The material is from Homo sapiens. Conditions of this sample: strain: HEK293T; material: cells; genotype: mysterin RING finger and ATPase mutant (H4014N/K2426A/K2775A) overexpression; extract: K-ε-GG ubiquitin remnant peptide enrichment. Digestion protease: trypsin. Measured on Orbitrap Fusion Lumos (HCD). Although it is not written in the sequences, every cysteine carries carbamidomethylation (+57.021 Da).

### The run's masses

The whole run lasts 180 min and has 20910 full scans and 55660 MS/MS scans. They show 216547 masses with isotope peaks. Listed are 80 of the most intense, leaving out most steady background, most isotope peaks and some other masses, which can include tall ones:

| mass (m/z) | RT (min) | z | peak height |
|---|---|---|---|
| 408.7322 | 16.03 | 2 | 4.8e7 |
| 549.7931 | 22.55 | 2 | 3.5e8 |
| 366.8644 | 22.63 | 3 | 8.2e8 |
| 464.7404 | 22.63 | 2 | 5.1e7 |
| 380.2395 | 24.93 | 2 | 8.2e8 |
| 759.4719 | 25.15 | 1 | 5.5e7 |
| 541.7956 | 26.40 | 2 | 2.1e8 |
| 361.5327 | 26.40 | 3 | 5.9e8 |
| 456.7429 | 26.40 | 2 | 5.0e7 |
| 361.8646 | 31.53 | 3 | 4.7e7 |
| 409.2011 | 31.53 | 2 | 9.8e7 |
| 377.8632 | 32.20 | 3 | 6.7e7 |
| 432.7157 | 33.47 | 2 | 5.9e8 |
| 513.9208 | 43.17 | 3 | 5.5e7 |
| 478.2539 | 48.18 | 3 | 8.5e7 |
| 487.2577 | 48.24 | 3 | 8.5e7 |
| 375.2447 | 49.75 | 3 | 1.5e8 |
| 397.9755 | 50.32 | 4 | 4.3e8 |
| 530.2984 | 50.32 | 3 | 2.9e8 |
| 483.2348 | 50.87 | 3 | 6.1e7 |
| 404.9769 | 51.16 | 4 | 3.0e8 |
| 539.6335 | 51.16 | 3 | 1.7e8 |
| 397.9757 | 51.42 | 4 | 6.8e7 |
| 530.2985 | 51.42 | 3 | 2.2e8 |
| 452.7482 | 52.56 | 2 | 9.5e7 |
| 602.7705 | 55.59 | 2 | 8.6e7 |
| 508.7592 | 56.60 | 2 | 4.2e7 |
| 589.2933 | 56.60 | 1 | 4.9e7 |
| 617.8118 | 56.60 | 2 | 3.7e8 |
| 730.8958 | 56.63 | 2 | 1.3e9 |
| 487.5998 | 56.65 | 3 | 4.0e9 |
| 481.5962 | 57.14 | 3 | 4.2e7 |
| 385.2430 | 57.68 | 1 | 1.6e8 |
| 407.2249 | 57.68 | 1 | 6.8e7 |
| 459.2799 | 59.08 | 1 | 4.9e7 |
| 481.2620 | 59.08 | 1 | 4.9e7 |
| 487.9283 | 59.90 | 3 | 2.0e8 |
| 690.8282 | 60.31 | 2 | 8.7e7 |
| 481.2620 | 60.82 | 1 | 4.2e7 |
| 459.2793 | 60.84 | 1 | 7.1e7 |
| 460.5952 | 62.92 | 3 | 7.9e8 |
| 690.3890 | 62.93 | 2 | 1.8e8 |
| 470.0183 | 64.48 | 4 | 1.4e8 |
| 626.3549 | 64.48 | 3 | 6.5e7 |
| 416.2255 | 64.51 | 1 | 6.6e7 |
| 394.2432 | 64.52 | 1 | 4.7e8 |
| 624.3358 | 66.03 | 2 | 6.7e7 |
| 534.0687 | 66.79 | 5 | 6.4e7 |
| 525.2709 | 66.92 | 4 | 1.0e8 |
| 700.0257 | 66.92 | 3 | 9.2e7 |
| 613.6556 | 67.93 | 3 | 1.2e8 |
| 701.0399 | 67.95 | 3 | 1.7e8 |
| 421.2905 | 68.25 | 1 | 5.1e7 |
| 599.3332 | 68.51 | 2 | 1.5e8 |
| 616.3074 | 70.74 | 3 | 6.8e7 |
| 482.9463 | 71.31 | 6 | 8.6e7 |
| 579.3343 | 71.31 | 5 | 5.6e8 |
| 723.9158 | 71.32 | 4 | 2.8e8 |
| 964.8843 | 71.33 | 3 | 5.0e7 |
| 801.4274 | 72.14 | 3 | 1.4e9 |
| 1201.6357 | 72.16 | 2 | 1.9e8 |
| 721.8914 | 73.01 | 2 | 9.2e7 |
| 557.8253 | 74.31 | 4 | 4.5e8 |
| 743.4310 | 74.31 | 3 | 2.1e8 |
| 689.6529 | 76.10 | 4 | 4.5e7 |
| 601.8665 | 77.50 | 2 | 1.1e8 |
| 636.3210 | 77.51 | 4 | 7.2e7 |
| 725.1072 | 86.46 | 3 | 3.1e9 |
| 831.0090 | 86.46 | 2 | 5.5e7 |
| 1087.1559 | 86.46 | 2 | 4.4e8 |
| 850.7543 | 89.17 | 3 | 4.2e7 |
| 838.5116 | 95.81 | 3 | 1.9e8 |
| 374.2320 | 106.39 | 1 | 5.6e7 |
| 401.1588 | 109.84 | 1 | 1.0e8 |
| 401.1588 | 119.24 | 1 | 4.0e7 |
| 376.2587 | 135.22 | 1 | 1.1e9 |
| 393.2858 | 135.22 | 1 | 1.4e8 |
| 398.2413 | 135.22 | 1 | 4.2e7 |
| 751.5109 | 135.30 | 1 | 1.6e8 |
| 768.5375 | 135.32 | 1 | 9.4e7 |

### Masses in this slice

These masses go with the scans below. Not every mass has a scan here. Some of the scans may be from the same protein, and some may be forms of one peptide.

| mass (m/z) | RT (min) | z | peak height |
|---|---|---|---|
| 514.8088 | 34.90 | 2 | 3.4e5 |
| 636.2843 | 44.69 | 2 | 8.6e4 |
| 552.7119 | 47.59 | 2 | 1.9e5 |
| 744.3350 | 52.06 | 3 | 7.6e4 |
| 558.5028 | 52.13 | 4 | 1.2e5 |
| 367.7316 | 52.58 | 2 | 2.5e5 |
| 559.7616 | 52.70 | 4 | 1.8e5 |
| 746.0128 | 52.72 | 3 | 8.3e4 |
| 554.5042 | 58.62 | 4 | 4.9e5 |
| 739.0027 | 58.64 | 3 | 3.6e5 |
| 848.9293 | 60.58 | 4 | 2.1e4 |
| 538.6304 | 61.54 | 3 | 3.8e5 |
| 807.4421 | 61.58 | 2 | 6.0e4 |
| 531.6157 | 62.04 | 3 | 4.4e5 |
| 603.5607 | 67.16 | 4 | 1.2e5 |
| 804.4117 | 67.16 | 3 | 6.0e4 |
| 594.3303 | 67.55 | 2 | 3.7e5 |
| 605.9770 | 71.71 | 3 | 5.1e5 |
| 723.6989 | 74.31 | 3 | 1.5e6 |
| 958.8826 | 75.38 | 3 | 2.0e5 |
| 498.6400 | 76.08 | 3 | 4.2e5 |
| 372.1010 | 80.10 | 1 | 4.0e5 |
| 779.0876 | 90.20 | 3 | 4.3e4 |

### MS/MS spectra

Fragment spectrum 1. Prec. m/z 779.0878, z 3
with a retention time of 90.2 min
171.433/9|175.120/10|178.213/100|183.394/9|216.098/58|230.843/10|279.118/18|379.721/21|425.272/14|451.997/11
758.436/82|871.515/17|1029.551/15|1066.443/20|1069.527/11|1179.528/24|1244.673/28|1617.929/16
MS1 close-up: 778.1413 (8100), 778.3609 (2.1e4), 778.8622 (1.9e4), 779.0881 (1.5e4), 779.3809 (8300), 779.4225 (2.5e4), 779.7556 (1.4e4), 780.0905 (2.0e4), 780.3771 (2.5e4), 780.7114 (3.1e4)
Leading candidate: SQYPEIIFLGTGSAIPMK[GG]IR 0.90
Protein: Zinc phosphodiesterase ELAC protein 2 (ELAC2, Q9BQ52)
Explained peaks: 175.120 [y1] | 758.436 [y5] | 379.721 [y5++] | 871.515 [y6] | 1244.673 [y11] | 1617.929 [y14] | 216.098 [b2]

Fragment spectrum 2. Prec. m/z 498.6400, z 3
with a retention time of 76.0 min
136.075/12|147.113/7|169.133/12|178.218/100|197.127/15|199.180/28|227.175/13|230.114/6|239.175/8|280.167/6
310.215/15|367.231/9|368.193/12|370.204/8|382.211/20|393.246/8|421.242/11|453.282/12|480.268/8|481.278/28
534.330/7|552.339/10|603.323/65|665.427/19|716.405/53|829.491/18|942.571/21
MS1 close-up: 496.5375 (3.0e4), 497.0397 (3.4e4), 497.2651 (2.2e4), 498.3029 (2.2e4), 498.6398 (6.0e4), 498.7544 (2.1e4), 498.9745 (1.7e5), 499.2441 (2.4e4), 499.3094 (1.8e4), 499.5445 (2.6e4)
Leading candidate: LLEPVLLLGK[GG]ER 0.90
Protein: Small ribosomal subunit protein uS9 (RPS16, P62249)
Explained peaks: 603.323 [y4] | 716.405 [y5] | 829.491 [y6] | 942.571 [y7] | 227.175 [b2] | 552.339 [b5] | 665.427 [b6] | 534.330 [b5-H2O] | 199.180 [a2] | 169.133 [int. PV-CO] | 197.127 [int. PV] | 310.215 [int. PVL]

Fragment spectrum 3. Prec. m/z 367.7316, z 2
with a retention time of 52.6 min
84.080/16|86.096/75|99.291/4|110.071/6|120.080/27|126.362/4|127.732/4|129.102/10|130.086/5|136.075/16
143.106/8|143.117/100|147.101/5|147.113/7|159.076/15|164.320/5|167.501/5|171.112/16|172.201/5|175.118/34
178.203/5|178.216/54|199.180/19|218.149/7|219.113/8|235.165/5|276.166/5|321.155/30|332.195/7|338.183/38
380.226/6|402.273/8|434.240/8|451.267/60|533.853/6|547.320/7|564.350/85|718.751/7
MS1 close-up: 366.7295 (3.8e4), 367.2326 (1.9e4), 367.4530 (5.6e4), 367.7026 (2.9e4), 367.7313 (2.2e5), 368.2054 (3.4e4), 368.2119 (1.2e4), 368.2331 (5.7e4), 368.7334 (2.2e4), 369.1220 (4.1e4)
Leading candidate: no confident match

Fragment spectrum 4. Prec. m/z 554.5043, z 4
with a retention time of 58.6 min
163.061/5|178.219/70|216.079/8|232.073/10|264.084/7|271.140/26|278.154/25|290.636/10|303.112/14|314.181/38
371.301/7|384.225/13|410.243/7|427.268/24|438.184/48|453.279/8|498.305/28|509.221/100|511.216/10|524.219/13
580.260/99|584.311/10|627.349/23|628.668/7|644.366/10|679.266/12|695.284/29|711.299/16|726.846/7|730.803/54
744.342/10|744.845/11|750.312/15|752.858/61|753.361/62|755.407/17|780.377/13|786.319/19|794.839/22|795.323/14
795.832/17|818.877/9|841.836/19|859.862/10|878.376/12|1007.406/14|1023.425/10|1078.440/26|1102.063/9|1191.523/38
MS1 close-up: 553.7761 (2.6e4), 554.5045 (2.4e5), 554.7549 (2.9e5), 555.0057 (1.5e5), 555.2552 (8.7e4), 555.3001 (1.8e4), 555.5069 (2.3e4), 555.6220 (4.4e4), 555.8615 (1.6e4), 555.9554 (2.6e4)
Leading candidate: AK[GG]LAEQAERYDDMAACMK 0.99
Protein: 14-3-3 protein zeta/delta (YWHAZ, P63104)
Explained peaks: 278.154 [y2] | 438.184 [y3] | 509.221 [y4] | 580.260 [y5] | 290.636 [y5++] | 711.299 [y6] | 695.284 [y11++] | 730.803 [y12++] | 794.839 [y13++] | 314.181 [b2] | 427.268 [b3] | 498.305 [b4] | 627.349 [b5] | 755.407 [b6] | 752.858 [b12++] | 786.319 [y13-NH3++] | 410.243 [b3-NH3] | 744.342 [b12-NH3++] | 303.112 [int. AAC] | 744.845 [b12-NH3++ iso1] | 753.361 [b12++ iso1]

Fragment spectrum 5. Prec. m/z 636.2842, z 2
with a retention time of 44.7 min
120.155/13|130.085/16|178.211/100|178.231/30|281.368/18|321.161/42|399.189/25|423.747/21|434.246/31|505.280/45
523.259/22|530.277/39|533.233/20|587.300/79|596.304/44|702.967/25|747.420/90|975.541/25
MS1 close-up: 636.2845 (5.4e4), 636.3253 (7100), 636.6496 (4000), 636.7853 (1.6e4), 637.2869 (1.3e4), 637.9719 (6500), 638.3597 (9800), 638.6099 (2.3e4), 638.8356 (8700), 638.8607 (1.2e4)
Leading candidate: no peptide assigned

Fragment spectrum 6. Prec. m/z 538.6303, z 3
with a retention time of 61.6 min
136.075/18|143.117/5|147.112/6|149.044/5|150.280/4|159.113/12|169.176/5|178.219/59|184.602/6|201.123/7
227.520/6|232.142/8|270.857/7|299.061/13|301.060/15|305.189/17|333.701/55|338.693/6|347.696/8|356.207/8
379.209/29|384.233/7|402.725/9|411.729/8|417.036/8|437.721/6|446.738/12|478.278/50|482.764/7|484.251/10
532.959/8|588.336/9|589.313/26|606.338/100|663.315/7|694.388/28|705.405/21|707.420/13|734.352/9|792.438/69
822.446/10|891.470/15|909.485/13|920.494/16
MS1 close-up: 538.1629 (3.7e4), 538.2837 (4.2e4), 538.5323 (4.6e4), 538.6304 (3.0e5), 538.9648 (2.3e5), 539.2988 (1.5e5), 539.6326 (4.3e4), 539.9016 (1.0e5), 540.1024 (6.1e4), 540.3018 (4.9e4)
Leading candidate: PSK[GG]GPLQSVQVFGR 0.99
Protein: Small ribosomal subunit protein uS9 (RPS16, P62249)
Explained peaks: 232.142 [y2] | 379.209 [y3] | 478.278 [y4] | 606.338 [y5] | 705.405 [y6] | 792.438 [y7] | 920.494 [y8] | 484.251 [b4] | 694.388 [b6] | 347.696 [b6++] | 822.446 [b7] | 411.729 [b7++] | 909.485 [b8] | 589.313 [y5-NH3] | 338.693 [b6-H2O++] | 402.725 [b7-H2O++] | 891.470 [b8-H2O] | 532.959 [parent-NH3+++]

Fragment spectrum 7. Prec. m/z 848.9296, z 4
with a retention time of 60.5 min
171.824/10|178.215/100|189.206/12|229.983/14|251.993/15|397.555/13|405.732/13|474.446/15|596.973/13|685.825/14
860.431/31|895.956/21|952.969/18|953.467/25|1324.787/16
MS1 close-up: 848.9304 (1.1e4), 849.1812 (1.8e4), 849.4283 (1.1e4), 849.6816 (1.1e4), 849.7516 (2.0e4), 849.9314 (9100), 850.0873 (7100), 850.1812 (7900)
Leading candidate: KIYQNIQDGSLDLNAAESGVQHK[GG]PSAPQGGR 0.50 or K[GG]IYQNIQDGSLDLNAAESGVQHKPSAPQGGR 0.10
The peaks do not settle the modification site.
Protein: Ras-related protein Rab-14 (RAB14, P61106), if the peptide is right
Explained peaks (first sequence): 860.431 [y16++] | 895.956 [y17++] | 952.969 [y18++] | 953.467 [y18++ iso1]

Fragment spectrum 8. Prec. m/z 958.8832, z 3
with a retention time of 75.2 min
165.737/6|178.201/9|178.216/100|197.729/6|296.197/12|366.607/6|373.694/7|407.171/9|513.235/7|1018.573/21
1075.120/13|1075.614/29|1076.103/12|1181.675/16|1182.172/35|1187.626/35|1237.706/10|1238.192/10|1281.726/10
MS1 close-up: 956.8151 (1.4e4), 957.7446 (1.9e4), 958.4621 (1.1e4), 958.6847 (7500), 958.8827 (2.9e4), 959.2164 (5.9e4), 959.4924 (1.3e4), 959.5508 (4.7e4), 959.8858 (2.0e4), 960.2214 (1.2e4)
Leading candidate: not identified

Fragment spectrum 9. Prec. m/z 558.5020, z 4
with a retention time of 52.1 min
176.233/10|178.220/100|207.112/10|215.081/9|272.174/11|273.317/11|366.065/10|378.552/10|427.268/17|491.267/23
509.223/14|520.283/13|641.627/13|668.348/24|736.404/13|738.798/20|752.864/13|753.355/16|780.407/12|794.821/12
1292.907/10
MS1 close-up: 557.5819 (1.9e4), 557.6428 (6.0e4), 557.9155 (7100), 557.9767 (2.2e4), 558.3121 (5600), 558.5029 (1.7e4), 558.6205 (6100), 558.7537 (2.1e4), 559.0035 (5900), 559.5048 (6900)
Compared with scan 4, this peptide measures about 15.99 Da heavier. Recurring here: that scan's b3, b12++ and y4. Shifted by that mass, divided by the ion's charge: scan 4's y12++ to 738.798.
Leading candidate: AK[GG]LAEQAERYDDM[Oxidation]AACMK 0.55 or AK[GG]LAEQAERYDDMAACM[Oxidation]K 0.05
The peaks do not settle the modification site.
Protein: 14-3-3 protein zeta/delta (YWHAZ, P63104), if the peptide is right
Explained peaks (first sequence): 509.223 [y4] | 738.798 [y12++] | 427.268 [b3] | 752.864 [b12++]

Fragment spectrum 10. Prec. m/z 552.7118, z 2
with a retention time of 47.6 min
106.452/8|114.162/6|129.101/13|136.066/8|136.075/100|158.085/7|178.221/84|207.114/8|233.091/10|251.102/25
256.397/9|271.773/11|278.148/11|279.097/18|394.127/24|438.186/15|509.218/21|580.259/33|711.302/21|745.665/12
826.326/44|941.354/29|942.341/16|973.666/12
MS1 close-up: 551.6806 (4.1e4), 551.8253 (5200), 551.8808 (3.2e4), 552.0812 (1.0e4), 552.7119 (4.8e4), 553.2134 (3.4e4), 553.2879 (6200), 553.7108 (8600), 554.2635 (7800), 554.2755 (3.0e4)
Relative to scan 4, this peptide measures about 1110.58 Da lighter. The peaks in common include that scan's y3, y4, y5 and y6.
Leading candidate: YDDMAACMK 0.99
Protein: 14-3-3 protein zeta/delta (YWHAZ, P63104)
Explained peaks: 438.186 [y3] | 509.218 [y4] | 580.259 [y5] | 711.302 [y6] | 826.326 [y7] | 941.354 [y8] | 279.097 [b2] | 394.127 [b3] | 129.101 [y1-H2O] | 251.102 [a2] | 136.075 [Y immonium]

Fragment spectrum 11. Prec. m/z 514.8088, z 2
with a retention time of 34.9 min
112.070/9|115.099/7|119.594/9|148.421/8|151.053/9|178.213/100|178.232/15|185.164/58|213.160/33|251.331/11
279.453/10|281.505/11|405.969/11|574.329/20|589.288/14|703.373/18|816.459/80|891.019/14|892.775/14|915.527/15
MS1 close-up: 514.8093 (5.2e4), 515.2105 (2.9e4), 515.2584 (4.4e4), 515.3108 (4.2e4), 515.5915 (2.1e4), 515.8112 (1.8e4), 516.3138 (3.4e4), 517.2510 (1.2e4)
Leading candidate: IVIEK[GG]QGK 0.75 or IVIEKQGK[GG] 0.25
The peaks do not settle the modification site.
Protein: AP-2 complex subunit mu (AP2M1, Q96CW1)
Explained peaks (first sequence): 574.329 [y4] | 703.373 [y5] | 816.459 [y6] | 915.527 [y7] | 213.160 [b2] | 185.164 [a2]

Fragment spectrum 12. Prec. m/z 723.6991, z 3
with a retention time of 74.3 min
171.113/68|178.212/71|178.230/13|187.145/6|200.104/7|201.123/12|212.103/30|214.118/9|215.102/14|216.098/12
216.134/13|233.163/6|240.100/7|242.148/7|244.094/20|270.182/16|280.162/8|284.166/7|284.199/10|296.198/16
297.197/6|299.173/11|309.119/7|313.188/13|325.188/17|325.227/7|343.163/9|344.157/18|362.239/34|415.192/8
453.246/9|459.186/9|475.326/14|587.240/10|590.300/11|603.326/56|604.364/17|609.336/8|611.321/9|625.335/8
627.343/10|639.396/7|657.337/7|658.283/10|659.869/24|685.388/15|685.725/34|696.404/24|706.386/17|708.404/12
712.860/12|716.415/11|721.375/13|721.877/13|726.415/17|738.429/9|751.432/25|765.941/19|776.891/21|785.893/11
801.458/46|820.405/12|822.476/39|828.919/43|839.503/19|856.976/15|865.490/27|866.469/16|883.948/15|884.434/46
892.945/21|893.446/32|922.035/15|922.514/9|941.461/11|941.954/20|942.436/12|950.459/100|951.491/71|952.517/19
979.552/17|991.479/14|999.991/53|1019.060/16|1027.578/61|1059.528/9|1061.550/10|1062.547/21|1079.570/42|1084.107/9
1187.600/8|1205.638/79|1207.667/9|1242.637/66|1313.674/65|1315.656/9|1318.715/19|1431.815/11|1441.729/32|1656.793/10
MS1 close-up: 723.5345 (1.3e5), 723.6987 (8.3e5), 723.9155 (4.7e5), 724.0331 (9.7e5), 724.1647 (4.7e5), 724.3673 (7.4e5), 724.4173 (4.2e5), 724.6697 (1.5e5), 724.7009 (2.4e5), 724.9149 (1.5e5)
Leading candidate: GIVDQSQQAYQEAFEISKK 0.99
Protein: 14-3-3 protein zeta/delta (YWHAZ, P63104)
Explained peaks: 362.239 [y3] | 475.326 [y4] | 604.364 [y5] | 751.432 [y6] | 822.476 [y7] | 1079.570 [y9] | 1242.637 [y10] | 1313.674 [y11] | 657.337 [y11++] | 1441.729 [y12] | 721.375 [y12++] | 828.919 [y14++] | 892.945 [y15++] | 950.459 [y16++] | 999.991 [y17++] | 171.113 [b2] | 270.182 [b3] | 1061.550 [y9-H2O] | 1062.547 [y9-NH3] | 712.860 [y12-NH3++] | 776.891 [y13-NH3++] | 820.405 [y14-NH3++] | 883.948 [y15-H2O++] | 884.434 [y15-NH3++] | 941.461 [y16-H2O++] | 941.954 [y16-NH3++] | 991.479 [y17-NH3++] | 200.104 [int. QA] | 201.123 [int. IS] | 215.102 [int. VD] | 216.098 [int. QS] | 216.134 [int. SK] | 244.094 [int. DQ] | 343.163 [int. VDQ] | 344.157 [int. QSQ] | 415.192 [int. SQQA] | 459.186 [int. DQSQ] | 721.877 [y12++ iso1] | 893.446 [y15++ iso1]

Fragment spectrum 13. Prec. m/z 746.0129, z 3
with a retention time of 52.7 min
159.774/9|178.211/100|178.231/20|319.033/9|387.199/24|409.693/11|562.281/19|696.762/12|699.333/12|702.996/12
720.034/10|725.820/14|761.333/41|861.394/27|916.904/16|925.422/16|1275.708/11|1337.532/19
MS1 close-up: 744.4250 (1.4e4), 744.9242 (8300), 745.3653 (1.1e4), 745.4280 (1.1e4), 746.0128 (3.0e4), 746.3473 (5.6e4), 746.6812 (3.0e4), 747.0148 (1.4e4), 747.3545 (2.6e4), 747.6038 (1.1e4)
Leading candidate: SGK[GG]QSIAIDDCTFHQCVR 0.90
Protein: AP-2 complex subunit mu (AP2M1, Q96CW1)
Explained peaks: 562.281 [y4] | 699.333 [y5] | 1337.532 [y10] | 725.820 [y11++] | 761.333 [y12++] | 861.394 [y14++] | 925.422 [y15++] | 387.199 [b3] | 916.904 [y15-NH3++]

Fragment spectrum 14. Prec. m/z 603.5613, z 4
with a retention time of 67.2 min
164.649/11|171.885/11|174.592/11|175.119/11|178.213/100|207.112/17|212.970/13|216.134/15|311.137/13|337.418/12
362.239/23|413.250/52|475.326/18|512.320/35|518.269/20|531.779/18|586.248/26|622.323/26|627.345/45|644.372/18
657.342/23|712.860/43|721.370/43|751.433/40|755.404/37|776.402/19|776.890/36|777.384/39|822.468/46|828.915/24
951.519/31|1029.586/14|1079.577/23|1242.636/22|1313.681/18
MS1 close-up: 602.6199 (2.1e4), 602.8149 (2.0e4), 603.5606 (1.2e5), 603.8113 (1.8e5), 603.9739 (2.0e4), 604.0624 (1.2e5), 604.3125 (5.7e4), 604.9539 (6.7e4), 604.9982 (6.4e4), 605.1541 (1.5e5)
Compared with scan 12, the neutral mass is about 242.14 Da heavier. Shared peaks include that scan's y6, y7, y9, y10, y11, y11++, y12++ and y14++. Shifted by that mass: that scan's b2 to 413.250 (b3 here), b3 to 512.320 (b4 here).
Leading candidate: K[GG]GIVDQSQQAYQEAFEISKK 0.99
Protein: 14-3-3 protein zeta/delta (YWHAZ, P63104)
Explained peaks: 362.239 [y3] | 475.326 [y4] | 751.433 [y6] | 822.468 [y7] | 951.519 [y8] | 1079.577 [y9] | 1242.636 [y10] | 1313.681 [y11] | 657.342 [y11++] | 721.370 [y12++] | 828.915 [y14++] | 413.250 [b3] | 512.320 [b4] | 627.345 [b5] | 755.404 [b6] | 531.779 [y9-NH3++] | 712.860 [y12-NH3++] | 776.402 [y13-H2O++] | 776.890 [y13-NH3++] | 216.134 [int. SK]

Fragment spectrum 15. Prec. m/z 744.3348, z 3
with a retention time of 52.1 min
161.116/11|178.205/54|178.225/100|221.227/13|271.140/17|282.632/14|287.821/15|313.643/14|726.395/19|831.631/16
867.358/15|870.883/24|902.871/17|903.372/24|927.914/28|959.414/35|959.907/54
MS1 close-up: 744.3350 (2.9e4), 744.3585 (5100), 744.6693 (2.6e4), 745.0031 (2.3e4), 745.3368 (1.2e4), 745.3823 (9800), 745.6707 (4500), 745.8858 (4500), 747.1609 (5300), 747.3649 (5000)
Leading candidate: AK[GG]LAEQAERYDDM[Oxidation]AACMK 0.30 or AK[GG]LAEQAERYDDMAACM[Oxidation]K 0.25
The peaks do not settle the modification site.
Protein: 14-3-3 protein zeta/delta (YWHAZ, P63104), if the peptide is right
Explained peaks (first sequence): 867.358 [y14++] | 902.871 [y15++] | 959.414 [y16++] | 903.372 [y15++ iso1]

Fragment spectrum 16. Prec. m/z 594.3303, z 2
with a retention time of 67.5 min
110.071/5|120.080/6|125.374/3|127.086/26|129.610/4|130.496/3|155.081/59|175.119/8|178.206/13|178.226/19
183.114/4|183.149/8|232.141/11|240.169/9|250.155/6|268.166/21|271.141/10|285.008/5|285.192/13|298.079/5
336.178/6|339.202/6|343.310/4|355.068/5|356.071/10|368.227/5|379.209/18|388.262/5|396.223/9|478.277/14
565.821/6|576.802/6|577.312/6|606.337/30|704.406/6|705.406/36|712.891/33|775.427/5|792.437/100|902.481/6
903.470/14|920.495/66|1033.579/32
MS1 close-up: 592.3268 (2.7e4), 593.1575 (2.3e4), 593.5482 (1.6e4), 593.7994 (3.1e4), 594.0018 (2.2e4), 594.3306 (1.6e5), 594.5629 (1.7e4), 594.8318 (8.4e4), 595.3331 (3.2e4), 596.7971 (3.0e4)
Compared with scan 6, this peptide measures about 426.22 Da lighter. Recurring here: that scan's y2, y3, y4, y5, y6, y7 and y8. Shifted by that mass: that scan's b6 to 268.166 (b3 here), b7 to 396.223 (b4 here).
Leading candidate: GPLQSVQVFGR 0.99
Protein: Small ribosomal subunit protein uS9 (RPS16, P62249)
Explained peaks: 175.119 [y1] | 232.141 [y2] | 379.209 [y3] | 478.277 [y4] | 606.337 [y5] | 705.406 [y6] | 792.437 [y7] | 920.495 [y8] | 1033.579 [y9] | 565.821 [y10++] | 155.081 [b2] | 268.166 [b3] | 396.223 [b4] | 902.481 [y8-H2O] | 903.470 [y8-NH3] | 250.155 [b3-H2O] | 127.086 [a2] | 240.169 [a3] | 368.227 [a4] | 339.202 [int. PLQ] | 120.080 [F immonium]

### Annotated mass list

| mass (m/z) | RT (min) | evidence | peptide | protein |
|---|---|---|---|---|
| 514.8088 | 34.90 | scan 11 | IVIEK[GG]QGK (site uncertain) | AP2M1 |
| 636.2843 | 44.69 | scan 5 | not assigned | - |
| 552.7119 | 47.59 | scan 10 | YDDMAACMK | YWHAZ |
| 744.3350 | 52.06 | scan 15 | AK[GG]LAEQAERYDDM[Oxidation]AACMK (only a guess) | YWHAZ, if the peptide is right |
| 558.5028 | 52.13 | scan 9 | AK[GG]LAEQAERYDDM[Oxidation]AACMK (uncertain) | YWHAZ, if the peptide is right |
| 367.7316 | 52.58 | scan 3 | not assigned | - |
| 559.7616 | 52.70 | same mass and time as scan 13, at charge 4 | SGK[GG]QSIAIDDCTFHQCVR | AP2M1 |
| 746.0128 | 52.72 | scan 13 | SGK[GG]QSIAIDDCTFHQCVR | AP2M1 |
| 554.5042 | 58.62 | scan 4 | AK[GG]LAEQAERYDDMAACMK | YWHAZ |
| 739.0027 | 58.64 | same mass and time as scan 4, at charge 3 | AK[GG]LAEQAERYDDMAACMK | YWHAZ |
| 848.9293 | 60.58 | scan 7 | KIYQNIQDGSLDLNAAESGVQHK[GG]PSAPQGGR (only a guess) | RAB14, if the peptide is right |
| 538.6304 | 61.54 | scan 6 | PSK[GG]GPLQSVQVFGR | RPS16 |
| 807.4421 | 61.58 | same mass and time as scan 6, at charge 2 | PSK[GG]GPLQSVQVFGR | RPS16 |
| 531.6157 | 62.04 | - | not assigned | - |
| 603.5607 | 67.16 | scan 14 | K[GG]GIVDQSQQAYQEAFEISKK | YWHAZ |
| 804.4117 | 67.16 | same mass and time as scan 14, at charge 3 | K[GG]GIVDQSQQAYQEAFEISKK | YWHAZ |
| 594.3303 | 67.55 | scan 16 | GPLQSVQVFGR | RPS16 |
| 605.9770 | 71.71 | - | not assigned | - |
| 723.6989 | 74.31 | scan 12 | GIVDQSQQAYQEAFEISKK | YWHAZ |
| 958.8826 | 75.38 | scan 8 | not assigned | - |
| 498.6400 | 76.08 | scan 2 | LLEPVLLLGK[GG]ER | RPS16 |
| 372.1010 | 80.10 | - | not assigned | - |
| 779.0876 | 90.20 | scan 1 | SQYPEIIFLGTGSAIPMK[GG]IR | ELAC2 |

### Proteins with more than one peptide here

- Scans 2, 6 and 16: 3 peptides of Small ribosomal subunit protein uS9 (RPS16, P62249). These scans cover residues 2-15 and 51-62 of its 146 residues.
- Scans 4, 10, 12 and 14: 4 peptides of 14-3-3 protein zeta/delta (YWHAZ, P63104). These scans cover residues 10-27 and 139-158 of its 245 residues. Scans 9 and 15 may belong here too.
- Scans 11 and 13: 2 peptides of AP-2 complex subunit mu (AP2M1, Q96CW1). These scans cover residues 220-227 and 236-253 of its 435 residues.